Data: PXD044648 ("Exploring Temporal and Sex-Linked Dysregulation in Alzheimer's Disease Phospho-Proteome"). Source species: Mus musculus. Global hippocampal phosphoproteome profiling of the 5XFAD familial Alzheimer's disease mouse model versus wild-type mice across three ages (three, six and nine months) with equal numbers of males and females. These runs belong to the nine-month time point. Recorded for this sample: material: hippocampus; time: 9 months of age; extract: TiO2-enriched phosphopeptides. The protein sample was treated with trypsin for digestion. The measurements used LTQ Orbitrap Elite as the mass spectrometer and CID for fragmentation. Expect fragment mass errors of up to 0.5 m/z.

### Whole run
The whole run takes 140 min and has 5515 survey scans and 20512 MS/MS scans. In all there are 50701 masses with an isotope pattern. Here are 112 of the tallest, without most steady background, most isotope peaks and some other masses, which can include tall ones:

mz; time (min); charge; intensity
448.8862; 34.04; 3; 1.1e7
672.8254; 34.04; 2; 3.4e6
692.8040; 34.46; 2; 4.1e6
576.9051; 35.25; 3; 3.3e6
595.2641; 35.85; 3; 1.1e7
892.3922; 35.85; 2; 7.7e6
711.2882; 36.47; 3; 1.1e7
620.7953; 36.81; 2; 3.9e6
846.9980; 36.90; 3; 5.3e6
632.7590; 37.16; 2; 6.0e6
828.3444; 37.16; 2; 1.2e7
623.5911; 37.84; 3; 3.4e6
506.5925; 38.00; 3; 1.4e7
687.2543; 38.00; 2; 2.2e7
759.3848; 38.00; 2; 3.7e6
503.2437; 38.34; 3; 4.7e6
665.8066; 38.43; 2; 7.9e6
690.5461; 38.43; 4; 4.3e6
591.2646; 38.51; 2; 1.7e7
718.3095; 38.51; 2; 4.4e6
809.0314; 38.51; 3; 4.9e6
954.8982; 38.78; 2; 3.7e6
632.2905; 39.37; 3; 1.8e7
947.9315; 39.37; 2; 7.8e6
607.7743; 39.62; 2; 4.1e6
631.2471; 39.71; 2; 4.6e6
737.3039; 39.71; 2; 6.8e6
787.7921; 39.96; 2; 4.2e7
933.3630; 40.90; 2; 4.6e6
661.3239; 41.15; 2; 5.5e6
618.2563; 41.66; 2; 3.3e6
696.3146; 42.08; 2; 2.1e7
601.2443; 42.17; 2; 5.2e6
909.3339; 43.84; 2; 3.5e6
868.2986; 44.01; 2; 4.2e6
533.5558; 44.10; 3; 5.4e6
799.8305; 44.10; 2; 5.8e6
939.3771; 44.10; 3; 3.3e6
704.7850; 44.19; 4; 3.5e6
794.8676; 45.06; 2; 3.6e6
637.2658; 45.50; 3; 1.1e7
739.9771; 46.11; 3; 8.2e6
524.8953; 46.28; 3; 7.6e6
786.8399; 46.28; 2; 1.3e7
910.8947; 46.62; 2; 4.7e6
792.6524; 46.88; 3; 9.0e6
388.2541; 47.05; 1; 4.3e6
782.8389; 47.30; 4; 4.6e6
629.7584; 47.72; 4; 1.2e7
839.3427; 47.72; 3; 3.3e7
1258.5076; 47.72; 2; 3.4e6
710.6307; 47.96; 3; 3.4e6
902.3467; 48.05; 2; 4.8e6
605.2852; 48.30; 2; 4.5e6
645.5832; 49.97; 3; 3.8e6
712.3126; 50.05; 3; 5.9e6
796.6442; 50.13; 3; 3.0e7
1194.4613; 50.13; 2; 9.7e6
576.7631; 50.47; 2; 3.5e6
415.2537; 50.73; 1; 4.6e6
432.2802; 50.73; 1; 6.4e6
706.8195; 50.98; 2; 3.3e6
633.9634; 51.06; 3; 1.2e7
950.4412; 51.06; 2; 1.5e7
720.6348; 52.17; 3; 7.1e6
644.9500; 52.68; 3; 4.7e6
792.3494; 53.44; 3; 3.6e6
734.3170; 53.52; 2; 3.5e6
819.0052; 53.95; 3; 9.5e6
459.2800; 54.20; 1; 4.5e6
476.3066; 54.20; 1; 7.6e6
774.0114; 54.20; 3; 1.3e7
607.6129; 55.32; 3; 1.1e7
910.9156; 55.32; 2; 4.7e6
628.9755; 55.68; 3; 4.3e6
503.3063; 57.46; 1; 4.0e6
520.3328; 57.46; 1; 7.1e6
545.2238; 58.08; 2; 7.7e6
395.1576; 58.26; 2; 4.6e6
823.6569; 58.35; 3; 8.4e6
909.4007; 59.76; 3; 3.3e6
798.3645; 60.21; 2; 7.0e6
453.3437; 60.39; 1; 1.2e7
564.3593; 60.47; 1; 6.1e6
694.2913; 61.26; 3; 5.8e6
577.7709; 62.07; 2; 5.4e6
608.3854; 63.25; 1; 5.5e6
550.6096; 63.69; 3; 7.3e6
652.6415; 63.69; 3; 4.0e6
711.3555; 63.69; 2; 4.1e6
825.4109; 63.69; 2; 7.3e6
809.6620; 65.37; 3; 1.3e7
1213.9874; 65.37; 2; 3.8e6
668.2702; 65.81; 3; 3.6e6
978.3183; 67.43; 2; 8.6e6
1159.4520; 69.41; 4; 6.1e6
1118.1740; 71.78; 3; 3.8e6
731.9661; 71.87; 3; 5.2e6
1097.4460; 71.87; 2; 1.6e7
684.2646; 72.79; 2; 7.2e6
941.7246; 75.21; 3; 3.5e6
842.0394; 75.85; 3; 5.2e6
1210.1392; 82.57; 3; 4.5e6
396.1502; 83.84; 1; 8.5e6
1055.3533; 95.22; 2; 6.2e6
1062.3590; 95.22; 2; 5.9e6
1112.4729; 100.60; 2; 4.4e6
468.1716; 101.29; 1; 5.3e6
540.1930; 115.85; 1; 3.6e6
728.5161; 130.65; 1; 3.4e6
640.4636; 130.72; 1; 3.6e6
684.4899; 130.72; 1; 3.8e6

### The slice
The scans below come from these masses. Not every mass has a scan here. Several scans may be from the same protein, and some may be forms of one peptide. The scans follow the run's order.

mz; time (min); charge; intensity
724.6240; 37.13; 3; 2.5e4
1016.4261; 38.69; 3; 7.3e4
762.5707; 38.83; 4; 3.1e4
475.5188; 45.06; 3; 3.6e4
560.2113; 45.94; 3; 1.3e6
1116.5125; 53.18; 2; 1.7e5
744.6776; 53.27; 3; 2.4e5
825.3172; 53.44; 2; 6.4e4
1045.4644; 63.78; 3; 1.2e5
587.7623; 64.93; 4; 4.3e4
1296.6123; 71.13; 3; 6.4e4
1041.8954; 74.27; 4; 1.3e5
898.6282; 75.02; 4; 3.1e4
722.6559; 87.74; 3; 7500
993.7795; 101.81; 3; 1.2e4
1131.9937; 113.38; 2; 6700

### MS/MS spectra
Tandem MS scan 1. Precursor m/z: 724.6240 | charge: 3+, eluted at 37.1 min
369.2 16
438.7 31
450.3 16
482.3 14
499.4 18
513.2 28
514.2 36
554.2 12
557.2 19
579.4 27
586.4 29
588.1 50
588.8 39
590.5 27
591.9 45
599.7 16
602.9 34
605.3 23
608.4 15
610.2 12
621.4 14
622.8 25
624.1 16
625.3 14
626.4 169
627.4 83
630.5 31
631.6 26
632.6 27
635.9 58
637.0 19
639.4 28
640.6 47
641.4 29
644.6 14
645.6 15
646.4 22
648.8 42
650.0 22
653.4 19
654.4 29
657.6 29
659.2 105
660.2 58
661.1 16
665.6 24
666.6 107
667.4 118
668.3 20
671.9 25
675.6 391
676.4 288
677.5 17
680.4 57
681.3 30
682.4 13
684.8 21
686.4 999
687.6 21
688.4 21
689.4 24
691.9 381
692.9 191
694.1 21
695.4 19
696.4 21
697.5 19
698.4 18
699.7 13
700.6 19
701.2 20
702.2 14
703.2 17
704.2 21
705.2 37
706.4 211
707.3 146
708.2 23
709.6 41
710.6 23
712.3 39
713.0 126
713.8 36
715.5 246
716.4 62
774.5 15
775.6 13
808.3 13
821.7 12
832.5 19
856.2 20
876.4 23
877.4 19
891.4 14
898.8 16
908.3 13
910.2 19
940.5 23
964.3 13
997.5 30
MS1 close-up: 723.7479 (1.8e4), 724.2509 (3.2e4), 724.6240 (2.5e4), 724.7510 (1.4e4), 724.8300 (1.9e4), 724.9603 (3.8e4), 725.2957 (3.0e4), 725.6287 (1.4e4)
Annotation: 876.4 -> y8; 715.5 -> b7; 997.5 -> b9; 626.4 -> b6-H2O; 627.4 -> b6-H2O iso1; 716.4 -> b7 iso1
Best candidate: SRSEPSADS(+79.97)PDSPSSC(+57.02)SPNK (fairly high)

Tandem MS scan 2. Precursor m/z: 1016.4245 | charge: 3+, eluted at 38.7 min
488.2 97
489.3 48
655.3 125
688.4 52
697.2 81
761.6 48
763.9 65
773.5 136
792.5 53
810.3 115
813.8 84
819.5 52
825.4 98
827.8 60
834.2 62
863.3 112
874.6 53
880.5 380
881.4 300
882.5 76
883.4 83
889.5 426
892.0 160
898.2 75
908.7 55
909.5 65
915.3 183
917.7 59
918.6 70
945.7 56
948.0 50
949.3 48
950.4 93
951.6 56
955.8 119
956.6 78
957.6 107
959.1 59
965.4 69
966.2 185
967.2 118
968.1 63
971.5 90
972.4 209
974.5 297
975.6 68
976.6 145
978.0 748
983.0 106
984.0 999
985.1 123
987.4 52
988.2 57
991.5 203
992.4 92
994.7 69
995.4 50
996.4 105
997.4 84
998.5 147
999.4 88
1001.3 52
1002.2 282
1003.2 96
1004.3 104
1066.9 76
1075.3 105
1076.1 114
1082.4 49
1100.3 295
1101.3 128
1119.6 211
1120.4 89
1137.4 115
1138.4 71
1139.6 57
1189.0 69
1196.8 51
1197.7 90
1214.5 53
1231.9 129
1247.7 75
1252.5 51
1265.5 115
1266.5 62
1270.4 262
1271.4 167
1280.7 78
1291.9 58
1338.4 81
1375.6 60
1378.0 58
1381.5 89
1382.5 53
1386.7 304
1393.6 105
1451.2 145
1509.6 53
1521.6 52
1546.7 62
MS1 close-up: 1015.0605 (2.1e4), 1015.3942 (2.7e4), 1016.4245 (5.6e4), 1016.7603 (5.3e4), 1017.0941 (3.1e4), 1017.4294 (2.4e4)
Annotation: 488.2 -> y4; 655.3 -> y5; 898.2 -> y7; 1100.3 -> y9; 1270.4 -> y11; 763.9 -> y13^2; 827.8 -> y14^2; 892.0 -> y15^2; 955.8 -> y16^2; 810.3 -> b7; 1137.4 -> b10; 1265.5 -> b11; 1393.6 -> b12; 697.2 -> b12^2; 1521.6 -> b13; 825.4 -> b14^2; 889.5 -> b15^2; 974.5 -> b17^2; 1386.7 -> b24^2; 915.3 -> y8-H3PO4; 995.4 -> y8-H2O; 996.4 -> y8-NH3; 1002.2 -> y9-H3PO4; 1082.4 -> y9-H2O; 1252.5 -> y11-H2O; 1381.5 -> y12-NH3; 863.3 -> b8-H2O; 991.5 -> b9-H2O; 1375.6 -> b12-H2O; 880.5 -> b15-H2O^2; 1231.9 -> b22-H3PO4^2; 1119.6 -> y19^2 or b10-H2O; 984.0 -> precursor-H3PO4^3; 997.4 -> y8-NH3 iso1; 1003.2 -> y9-H3PO4 iso1; 1101.3 -> y9 iso1; 1138.4 -> b10 iso1; 1266.5 -> b11 iso1; 1271.4 -> y11 iso1; 1382.5 -> y12-NH3 iso1
Best candidate: EHQASQEAQQQQQQQGLSDQDS(+79.97)PDEK (high)

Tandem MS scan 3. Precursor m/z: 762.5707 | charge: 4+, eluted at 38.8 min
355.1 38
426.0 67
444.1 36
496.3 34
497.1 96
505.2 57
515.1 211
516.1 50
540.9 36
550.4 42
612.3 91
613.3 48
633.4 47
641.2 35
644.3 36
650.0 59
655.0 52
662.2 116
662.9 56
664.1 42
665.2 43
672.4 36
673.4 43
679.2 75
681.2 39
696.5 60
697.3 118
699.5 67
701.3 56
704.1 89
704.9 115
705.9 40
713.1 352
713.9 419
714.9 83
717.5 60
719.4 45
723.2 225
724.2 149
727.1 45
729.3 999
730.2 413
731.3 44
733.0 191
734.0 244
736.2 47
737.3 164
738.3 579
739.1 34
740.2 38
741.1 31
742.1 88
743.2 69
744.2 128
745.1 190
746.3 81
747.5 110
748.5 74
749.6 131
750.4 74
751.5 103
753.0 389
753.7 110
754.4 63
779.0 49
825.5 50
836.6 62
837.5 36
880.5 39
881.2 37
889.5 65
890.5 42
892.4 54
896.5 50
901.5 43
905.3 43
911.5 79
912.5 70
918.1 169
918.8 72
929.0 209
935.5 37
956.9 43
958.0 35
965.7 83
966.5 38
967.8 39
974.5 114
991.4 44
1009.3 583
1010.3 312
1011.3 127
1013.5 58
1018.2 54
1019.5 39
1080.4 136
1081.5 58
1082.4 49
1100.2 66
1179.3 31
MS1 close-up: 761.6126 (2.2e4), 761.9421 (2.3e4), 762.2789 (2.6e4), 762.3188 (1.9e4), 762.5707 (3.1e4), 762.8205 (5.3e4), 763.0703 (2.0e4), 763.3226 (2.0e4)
Annotation: 1013.5 -> y8; 681.2 -> b6; 1009.3 -> b9; 697.3 -> b12^2; 918.1 -> b16^2; 974.5 -> b17^2; 672.4 -> y6-H3PO4; 965.7 -> b17-H2O^2; 738.3 -> precursor-H3PO4^4; 1010.3 -> b9 iso1
Best candidate: EHQASQEAQQQQQQQGLSDQDS(+79.97)PDEK (high)

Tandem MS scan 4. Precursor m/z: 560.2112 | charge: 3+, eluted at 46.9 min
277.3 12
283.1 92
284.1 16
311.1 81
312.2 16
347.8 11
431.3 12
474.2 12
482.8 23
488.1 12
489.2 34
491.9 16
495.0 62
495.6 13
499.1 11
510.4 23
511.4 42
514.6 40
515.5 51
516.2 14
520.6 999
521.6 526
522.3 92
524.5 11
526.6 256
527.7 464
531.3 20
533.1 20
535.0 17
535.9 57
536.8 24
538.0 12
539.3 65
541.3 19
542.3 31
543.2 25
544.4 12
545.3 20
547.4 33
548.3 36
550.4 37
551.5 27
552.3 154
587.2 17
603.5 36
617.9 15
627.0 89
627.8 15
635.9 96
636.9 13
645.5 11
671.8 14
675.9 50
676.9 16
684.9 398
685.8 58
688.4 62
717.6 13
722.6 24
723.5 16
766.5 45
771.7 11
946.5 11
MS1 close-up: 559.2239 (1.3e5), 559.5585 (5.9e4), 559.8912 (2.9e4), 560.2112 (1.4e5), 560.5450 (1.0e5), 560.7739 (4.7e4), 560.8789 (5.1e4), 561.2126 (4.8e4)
Annotation: 684.9 -> y12^2; 311.1 -> b2; 635.9 -> y12-H3PO4^2; 514.6 -> b9-H3PO4^2; 283.1 -> a2; 527.7 -> precursor-H3PO4^3
Best candidate: FYYSSGS(+79.97)SS(+79.97)PTHAK (low) or FYYSSGSS(+79.97)S(+79.97)PTHAK (very low) or FYYSS(+79.97)GSSS(+79.97)PTHAK (very low) or FYYSSGS(+79.97)S(+79.97)SPTHAK (very low)

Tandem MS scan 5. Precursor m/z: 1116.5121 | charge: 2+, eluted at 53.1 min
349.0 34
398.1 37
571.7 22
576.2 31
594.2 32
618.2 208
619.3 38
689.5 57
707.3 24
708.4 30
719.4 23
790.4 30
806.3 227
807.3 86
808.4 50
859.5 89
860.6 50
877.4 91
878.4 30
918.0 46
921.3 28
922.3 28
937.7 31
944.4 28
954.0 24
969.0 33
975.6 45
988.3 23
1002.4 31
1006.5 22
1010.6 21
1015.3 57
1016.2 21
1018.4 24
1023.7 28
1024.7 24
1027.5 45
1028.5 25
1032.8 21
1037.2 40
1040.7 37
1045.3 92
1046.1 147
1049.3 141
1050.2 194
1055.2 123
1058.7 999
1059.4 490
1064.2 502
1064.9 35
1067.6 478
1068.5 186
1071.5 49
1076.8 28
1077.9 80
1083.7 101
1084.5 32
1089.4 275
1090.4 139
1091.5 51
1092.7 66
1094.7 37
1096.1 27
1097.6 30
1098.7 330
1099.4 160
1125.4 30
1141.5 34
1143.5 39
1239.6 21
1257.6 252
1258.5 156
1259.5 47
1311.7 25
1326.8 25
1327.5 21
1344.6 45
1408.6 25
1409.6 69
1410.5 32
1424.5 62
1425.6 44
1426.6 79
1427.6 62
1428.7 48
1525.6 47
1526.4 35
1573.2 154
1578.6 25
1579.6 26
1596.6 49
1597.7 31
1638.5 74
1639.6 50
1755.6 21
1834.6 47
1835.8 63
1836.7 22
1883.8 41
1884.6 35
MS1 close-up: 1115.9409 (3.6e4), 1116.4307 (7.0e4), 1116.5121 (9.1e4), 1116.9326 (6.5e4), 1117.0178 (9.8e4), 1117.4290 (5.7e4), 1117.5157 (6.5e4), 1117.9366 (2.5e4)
Annotation: 349.0 -> y3; 618.2 -> y6; 719.4 -> y7; 806.3 -> y8; 921.3 -> y9; 1089.4 -> y11; 1257.6 -> y13; 1424.5 -> y14; 1525.6 -> y15; 918.0 -> y18^2; 398.1 -> b4; 594.2 -> b6; 707.3 -> b7; 808.4 -> b8; 1143.5 -> b11; 1311.7 -> b13; 1426.6 -> b14; 1883.8 -> b19; 1239.6 -> y13-H2O; 1059.4 -> y21-H2O^2; 576.2 -> b6-H2O; 790.4 -> b8-H2O; 877.4 -> b9-H3PO4; 1125.4 -> b11-H2O; 1408.6 -> b14-H2O; 1409.6 -> b14-NH3; 1596.6 -> b16-H2O; 1067.6 -> precursor-H3PO4^2; 619.3 -> y6 iso1; 807.3 -> y8 iso1; 878.4 -> b9-H3PO4 iso1; 1090.4 -> y11 iso1; 1258.5 -> y13 iso1; 1410.5 -> b14-NH3 iso1; 1425.6 -> y14 iso1; 1526.4 -> y15 iso1; 1884.6 -> b19 iso1
Best candidate: PAQTPVLTS(+79.97)PAPADSTPGDSSR (fairly high)

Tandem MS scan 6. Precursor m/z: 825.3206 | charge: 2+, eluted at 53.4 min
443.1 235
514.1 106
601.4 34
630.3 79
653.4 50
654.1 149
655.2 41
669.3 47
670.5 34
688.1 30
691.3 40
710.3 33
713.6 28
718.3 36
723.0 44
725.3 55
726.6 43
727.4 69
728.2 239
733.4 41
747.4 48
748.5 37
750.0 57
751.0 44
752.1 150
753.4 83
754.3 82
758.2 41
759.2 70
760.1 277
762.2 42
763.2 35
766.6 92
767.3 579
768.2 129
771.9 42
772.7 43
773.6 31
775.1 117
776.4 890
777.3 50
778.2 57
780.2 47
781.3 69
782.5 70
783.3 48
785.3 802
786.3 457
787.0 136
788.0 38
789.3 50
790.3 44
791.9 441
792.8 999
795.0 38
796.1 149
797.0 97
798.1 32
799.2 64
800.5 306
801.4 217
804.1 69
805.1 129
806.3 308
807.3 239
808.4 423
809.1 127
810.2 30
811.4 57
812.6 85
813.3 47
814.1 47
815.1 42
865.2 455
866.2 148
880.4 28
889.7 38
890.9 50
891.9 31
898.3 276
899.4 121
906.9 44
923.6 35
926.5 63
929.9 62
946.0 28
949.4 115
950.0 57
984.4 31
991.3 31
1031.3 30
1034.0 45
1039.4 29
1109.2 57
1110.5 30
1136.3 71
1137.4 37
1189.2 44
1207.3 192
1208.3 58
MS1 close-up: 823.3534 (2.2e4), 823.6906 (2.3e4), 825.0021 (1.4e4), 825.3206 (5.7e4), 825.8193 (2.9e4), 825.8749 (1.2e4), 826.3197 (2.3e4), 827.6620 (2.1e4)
Annotation: 443.1 -> y6; 514.1 -> y7; 785.3 -> y10; 898.3 -> y11; 752.1 -> b5; 865.2 -> b6; 1136.3 -> b9; 1207.3 -> b10; 880.4 -> y11-H2O; 654.1 -> b5-H3PO4; 776.4 -> precursor-H3PO4^2; 655.2 -> b5-H3PO4 iso1; 786.3 -> y10 iso1; 866.2 -> b6 iso1; 899.4 -> y11 iso1; 1137.4 -> b9 iso1; 1208.3 -> b10 iso1
Best candidate: S(+79.97)C(+57.02)KS(+79.97)ELPSSAPGGGGV (fairly high)

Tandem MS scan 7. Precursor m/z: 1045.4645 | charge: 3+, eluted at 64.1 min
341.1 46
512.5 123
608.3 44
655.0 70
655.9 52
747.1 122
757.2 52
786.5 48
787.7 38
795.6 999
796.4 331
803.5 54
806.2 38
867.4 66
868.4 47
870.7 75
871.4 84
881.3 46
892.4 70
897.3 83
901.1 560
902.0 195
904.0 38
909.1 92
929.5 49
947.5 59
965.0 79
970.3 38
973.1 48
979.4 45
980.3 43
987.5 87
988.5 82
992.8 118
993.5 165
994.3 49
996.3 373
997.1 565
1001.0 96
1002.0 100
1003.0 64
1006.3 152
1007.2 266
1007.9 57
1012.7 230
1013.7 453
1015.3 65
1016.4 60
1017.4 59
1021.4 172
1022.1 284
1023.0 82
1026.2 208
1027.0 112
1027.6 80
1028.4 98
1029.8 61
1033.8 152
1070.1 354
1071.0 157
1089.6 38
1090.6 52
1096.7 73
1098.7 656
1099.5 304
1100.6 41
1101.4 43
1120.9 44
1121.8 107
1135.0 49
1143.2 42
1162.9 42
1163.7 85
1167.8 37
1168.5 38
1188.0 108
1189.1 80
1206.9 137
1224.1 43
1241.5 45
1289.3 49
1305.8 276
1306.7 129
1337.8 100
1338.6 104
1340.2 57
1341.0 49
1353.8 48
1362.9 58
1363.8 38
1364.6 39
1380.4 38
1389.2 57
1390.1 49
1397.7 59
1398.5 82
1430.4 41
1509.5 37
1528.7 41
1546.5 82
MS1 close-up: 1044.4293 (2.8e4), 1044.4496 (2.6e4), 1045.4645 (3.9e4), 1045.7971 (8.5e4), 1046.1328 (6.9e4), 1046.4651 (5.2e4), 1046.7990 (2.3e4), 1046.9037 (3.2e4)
Annotation: 341.1 -> y3; 867.4 -> y8; 512.5 -> y9^2; 747.1 -> y13^2; 795.6 -> y14^2; 901.1 -> y16^2; 993.5 -> y18^2; 1021.4 -> y19^2; 1070.1 -> y20^2; 1098.7 -> y21^2; 1206.9 -> y23^2; 1305.8 -> y25^2; 996.3 -> b9; 979.4 -> b9-NH3; 1007.2 -> b19^2 or b20-H3PO4^2; 868.4 -> y8 iso1
Best candidate: QNS(+79.97)DPTSEGPGPSPNPPSWVRPDNEAPPK (fairly high) or QNSDPT(+79.97)SEGPGPSPNPPSWVRPDNEAPPK (very low)

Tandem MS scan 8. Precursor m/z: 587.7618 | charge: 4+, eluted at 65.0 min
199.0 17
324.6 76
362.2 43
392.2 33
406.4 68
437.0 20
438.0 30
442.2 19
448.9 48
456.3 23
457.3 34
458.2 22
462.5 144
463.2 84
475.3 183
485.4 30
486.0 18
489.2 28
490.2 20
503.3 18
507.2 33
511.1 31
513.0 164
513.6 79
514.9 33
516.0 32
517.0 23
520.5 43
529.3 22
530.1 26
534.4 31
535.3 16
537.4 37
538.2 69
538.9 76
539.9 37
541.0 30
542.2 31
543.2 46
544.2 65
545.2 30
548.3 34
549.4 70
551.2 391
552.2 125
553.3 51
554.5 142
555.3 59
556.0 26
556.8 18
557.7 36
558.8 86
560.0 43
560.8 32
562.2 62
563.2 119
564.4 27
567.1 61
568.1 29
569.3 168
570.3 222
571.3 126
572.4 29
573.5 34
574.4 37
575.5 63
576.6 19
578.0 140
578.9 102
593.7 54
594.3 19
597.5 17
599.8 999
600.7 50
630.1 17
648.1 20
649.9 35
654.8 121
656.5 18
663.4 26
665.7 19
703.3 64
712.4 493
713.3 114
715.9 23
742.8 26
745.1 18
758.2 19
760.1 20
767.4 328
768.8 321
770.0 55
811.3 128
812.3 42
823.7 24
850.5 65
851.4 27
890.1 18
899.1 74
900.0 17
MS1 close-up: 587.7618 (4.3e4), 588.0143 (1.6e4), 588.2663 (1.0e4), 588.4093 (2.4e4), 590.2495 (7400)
Annotation: 654.8 -> y12^2; 712.4 -> y13^2; 475.3 -> y13^3; 768.8 -> y14^2; 513.0 -> y14^3; 599.8 -> y16^3; 551.2 -> b5; 811.3 -> b7; 462.5 -> b8^2; 578.0 -> b10^2; 563.2 -> precursor-H3PO4^4; 552.2 -> b5 iso1; 812.3 -> b7 iso1
Best candidate: HQDGLPYIDDSPSSS(+79.97)PHLSSK selected as M+1 (low) or HQDGLPYIDDS(+79.97)PSSSPHLSSK selected as M+1 (very low) or HQDGLPYIDDSPSS(+79.97)SPHLSSK selected as M+1 (very low) or HQDGLPYIDDSPSSSPHLS(+79.97)SK selected as M+1 (very low)

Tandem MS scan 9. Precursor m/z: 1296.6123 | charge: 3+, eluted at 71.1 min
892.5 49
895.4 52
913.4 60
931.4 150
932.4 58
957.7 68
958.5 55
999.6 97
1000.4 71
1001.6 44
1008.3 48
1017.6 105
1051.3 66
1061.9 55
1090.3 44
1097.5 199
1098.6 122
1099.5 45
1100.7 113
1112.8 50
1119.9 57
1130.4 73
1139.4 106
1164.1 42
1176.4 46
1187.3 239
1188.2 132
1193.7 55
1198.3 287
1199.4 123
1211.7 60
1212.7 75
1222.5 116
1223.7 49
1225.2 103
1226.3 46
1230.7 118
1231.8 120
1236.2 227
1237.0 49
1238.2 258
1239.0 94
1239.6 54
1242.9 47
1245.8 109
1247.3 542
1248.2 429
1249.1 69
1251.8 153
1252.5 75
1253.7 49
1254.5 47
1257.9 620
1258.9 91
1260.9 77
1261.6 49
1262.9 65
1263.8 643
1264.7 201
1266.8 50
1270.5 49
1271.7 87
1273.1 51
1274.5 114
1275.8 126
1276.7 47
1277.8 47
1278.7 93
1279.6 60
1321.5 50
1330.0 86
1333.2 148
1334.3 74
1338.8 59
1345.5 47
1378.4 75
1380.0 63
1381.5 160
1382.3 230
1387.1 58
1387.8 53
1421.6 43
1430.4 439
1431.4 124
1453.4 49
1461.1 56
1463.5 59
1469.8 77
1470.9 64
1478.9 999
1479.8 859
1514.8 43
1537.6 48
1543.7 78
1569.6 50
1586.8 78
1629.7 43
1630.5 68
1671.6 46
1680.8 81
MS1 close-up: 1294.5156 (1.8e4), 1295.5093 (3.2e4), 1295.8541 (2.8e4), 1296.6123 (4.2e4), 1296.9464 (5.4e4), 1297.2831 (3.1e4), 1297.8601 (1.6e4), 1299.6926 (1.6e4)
Annotation: none made
Best candidate: no peptide assigned

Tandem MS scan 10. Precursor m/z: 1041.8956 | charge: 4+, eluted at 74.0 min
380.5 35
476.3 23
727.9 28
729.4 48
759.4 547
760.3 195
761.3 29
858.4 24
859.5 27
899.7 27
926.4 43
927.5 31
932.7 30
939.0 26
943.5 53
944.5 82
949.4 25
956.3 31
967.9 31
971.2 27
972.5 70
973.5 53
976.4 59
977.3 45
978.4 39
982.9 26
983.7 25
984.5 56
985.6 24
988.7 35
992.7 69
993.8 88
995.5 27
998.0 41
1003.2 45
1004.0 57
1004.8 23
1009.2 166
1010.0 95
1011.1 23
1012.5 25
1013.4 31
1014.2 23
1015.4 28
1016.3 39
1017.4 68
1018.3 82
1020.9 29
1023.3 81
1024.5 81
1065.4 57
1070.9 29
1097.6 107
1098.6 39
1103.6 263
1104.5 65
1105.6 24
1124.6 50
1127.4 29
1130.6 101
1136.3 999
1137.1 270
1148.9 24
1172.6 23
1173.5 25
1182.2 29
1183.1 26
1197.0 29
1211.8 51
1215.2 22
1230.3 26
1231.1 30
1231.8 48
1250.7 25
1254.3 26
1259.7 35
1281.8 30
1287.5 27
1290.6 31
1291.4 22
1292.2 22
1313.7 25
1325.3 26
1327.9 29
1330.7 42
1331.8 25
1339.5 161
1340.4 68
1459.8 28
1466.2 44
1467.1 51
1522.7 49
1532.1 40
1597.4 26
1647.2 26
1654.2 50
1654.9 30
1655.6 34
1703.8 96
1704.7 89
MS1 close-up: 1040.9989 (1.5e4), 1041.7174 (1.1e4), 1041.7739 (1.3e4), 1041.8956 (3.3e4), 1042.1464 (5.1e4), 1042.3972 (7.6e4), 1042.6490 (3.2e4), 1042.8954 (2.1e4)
Annotation: 476.3 -> y4; 759.4 -> y7; 858.4 -> y8; 972.5 -> y9; 1103.6 -> y10; 944.5 -> b7; 1339.5 -> b22^2; 1703.8 -> b29^2; 1136.3 -> b29^3; 993.8 -> y27-H3PO4^3; 926.4 -> b7-H2O; 1290.6 -> b22-H3PO4^2; 1654.9 -> b29-H3PO4^2; 760.3 -> y7 iso1; 927.5 -> b7-H2O iso1; 973.5 -> y9 iso1; 1104.5 -> y10 iso1
Best candidate: EETEYEYSGS(+79.97)EEEDDS(+79.97)HGEEGEPSSIMNVPGESTLR (very low) or EETEYEYS(+79.97)GSEEEDDS(+79.97)HGEEGEPSSIMNVPGESTLR (very low) or EETEYEYS(+79.97)GS(+79.97)EEEDDSHGEEGEPSSIMNVPGESTLR (very low) or EET(+79.97)EYEYSGSEEEDDS(+79.97)HGEEGEPSSIMNVPGESTLR (very low)

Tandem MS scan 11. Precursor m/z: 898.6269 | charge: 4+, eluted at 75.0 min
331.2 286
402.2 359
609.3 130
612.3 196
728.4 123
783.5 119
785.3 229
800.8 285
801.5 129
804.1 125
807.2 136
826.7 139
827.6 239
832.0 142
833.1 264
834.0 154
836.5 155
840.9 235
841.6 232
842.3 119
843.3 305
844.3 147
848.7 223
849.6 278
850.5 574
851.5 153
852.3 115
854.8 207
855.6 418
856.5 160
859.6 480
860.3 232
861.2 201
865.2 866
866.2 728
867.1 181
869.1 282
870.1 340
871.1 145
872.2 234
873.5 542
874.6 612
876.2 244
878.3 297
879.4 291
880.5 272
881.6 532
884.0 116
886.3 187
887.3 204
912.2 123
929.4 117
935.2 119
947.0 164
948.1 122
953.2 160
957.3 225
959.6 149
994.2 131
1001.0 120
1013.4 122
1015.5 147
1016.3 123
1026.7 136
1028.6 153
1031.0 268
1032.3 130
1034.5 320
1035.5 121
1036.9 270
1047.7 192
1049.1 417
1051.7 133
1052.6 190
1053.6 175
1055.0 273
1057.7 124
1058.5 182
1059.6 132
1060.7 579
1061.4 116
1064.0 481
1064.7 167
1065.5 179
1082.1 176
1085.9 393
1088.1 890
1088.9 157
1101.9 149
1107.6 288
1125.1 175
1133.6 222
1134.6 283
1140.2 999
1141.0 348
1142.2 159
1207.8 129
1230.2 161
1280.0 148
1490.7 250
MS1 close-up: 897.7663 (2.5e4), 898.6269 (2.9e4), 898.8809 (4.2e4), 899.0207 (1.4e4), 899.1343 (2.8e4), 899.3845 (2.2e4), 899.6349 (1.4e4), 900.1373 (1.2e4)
Annotation: 331.2 -> y3; 402.2 -> y4; 612.3 -> y6; 783.5 -> y8; 1065.5 -> y10; 850.5 -> y15^2; 1036.9 -> y18^2; 1230.2 -> y21^2; 609.3 -> b5; 807.2 -> b7; 878.3 -> b8; 935.2 -> b9; 1034.5 -> b10; 1133.6 -> b11; 947.0 -> b17^2; 1060.7 -> b19^2; 1125.1 -> b20^2; 874.6 -> precursor-H3PO4^4; 1035.5 -> b10 iso1
Best candidate: YMAENPTAGVVQEEEEDNLEYDS(+79.97)DGNPIAPSK (medium) or YMAENPTAGVVQEEEEDNLEY(+79.97)DSDGNPIAPSK (very low)

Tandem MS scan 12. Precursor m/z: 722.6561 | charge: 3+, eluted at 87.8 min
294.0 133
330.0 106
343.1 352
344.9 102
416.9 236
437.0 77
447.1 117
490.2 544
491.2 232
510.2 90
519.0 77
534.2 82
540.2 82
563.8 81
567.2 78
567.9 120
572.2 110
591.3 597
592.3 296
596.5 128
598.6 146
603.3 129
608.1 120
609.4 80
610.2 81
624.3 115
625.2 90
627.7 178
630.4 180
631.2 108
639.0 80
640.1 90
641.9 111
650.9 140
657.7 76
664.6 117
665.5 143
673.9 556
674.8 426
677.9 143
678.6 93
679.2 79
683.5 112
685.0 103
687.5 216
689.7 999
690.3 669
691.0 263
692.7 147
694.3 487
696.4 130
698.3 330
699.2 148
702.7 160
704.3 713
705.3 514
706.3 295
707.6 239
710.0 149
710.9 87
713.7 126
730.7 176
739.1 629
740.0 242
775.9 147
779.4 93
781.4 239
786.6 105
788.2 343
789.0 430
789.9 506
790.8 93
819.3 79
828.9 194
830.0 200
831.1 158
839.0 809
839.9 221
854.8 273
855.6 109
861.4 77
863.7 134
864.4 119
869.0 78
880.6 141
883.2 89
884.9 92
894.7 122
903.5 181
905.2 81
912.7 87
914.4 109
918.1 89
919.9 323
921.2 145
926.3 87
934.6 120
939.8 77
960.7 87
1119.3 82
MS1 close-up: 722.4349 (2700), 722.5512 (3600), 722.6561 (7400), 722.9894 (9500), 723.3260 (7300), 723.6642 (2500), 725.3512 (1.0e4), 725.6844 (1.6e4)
Annotation: 343.1 -> y3; 490.2 -> y4; 591.3 -> y5; 819.3 -> y7; 1119.3 -> b10; 788.2 -> b14^2; 839.0 -> b15^2; 960.7 -> b17^2; 567.9 -> b11-H3PO4^2; 789.9 -> b15-H3PO4^2; 739.1 -> b13^2 or b14-H3PO4^2; 491.2 -> y4 iso1; 592.3 -> y5 iso1
Best candidate: KGSIS(+79.97)DGS(+79.97)NILDEVTFPAR (very low) or KGS(+79.97)IS(+79.97)DGSNILDEVTFPAR (very low) or KGS(+79.97)ISDGS(+79.97)NILDEVTFPAR (very low)

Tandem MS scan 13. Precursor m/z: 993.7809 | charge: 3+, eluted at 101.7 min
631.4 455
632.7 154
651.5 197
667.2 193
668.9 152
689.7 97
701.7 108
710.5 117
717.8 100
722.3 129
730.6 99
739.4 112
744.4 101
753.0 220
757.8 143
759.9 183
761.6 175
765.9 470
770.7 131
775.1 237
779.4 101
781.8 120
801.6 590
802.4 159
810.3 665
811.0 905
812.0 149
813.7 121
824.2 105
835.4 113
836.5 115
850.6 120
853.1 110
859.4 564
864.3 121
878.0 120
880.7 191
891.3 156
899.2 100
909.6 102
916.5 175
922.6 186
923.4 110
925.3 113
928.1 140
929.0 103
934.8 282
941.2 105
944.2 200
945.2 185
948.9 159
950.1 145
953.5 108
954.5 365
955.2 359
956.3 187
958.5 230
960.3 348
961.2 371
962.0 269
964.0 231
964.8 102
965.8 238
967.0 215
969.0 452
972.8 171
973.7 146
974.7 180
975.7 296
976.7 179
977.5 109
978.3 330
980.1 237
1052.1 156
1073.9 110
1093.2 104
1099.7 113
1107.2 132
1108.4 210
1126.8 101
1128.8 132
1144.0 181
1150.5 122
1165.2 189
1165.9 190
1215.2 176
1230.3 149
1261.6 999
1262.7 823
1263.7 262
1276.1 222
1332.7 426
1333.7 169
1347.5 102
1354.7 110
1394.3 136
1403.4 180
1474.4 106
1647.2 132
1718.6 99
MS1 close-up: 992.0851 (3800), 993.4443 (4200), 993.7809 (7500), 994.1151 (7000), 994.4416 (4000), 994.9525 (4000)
Annotation: 651.5 -> y5; 835.4 -> y7; 922.6 -> y8; 1261.6 -> y11; 631.4 -> y11^2; 1332.7 -> y12; 978.3 -> y18^2; 1107.2 -> y21^2; 1150.5 -> y22^2; 1215.2 -> y23^2; 859.4 -> b16^2; 925.3 -> b9-H3PO4; 739.4 -> b14-H3PO4^2; 810.3 -> b16-H3PO4^2; 980.1 -> b19-H3PO4^2; 961.2 -> precursor-H3PO4^3; 1262.7 -> y11 iso1; 1333.7 -> y12 iso1
Best candidate: RLS(+79.97)LESEGANEGAT(+79.97)AAPELSALEEAFR selected as M+1 (low) or RLS(+79.97)LES(+79.97)EGANEGATAAPELSALEEAFR selected as M+1 (very low) or RLSLES(+79.97)EGANEGAT(+79.97)AAPELSALEEAFR selected as M+1 (very low)

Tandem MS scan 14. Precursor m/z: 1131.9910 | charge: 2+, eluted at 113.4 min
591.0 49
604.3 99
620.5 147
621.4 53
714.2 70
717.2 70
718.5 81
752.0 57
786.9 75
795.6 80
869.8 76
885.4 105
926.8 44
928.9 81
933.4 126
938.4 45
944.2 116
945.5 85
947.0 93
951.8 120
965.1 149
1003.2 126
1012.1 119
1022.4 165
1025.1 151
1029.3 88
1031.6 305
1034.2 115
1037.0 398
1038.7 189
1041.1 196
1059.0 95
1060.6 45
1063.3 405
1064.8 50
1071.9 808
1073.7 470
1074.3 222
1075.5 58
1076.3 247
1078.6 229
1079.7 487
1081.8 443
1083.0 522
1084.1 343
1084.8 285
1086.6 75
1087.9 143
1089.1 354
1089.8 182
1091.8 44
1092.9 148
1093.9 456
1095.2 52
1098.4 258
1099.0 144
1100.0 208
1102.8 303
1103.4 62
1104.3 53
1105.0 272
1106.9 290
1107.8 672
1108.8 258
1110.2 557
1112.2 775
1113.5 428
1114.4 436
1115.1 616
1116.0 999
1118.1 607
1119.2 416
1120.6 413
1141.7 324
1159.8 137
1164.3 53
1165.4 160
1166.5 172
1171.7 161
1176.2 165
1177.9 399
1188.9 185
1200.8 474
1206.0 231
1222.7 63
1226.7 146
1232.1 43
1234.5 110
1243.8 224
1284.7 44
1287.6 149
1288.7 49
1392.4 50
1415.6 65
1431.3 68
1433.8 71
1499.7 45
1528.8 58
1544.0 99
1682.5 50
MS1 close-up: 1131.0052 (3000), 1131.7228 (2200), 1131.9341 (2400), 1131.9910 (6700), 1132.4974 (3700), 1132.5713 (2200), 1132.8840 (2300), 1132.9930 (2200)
Annotation: 604.3 -> y6; 945.5 -> y9; 1073.7 -> y10; 1287.6 -> y12; 1528.8 -> y14; 717.2 -> b6-H2O; 1083.0 -> precursor-H3PO4^2; 1288.7 -> y12 iso1
Best candidate: S(+79.97)SSS(+79.97)PELQTLQDILGDLGDK (low) or S(+79.97)S(+79.97)SSPELQTLQDILGDLGDK (very low) or S(+79.97)SS(+79.97)SPELQTLQDILGDLGDK (very low)

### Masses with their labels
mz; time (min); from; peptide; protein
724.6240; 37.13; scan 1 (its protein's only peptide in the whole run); SRSEPSADS(+79.97)PDSPSSC(+57.02)SPNK; Nhsl1 (rests on one peptide)
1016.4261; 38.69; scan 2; EHQASQEAQQQQQQQGLSDQDS(+79.97)PDEK; Tmcc2
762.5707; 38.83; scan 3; EHQASQEAQQQQQQQGLSDQDS(+79.97)PDEK; Tmcc2
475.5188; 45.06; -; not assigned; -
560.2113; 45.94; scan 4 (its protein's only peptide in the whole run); FYYSSGS(+79.97)SS(+79.97)PTHAK (only a guess); Cldn11, if the peptide is right (rests on one peptide)
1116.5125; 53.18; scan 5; PAQTPVLTS(+79.97)PAPADSTPGDSSR; -
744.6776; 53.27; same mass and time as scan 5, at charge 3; PAQTPVLTS(+79.97)PAPADSTPGDSSR; -
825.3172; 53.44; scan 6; S(+79.97)C(+57.02)KS(+79.97)ELPSSAPGGGGV; Fxyd7
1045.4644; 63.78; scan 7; QNS(+79.97)DPTSEGPGPSPNPPSWVRPDNEAPPK (site uncertain); Mink1
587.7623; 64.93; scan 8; HQDGLPYIDDSPSSS(+79.97)PHLSSK selected as M+1 (site uncertain); Bcr
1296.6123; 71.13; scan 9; not assigned; -
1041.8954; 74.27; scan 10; EETEYEYSGS(+79.97)EEEDDS(+79.97)HGEEGEPSSIMNVPGESTLR (only a guess); Mink1, if the peptide is right
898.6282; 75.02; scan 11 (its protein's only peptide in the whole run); YMAENPTAGVVQEEEEDNLEYDS(+79.97)DGNPIAPSK (site uncertain); Ddx42 (rests on one peptide)
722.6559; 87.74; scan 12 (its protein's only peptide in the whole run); KGSIS(+79.97)DGS(+79.97)NILDEVTFPAR (site uncertain); Mlc1 (rests on one peptide)
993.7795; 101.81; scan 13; RLS(+79.97)LESEGANEGAT(+79.97)AAPELSALEEAFR selected as M+1 (site uncertain); Tppp
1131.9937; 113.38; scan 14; S(+79.97)SSS(+79.97)PELQTLQDILGDLGDK (site uncertain); Tsc2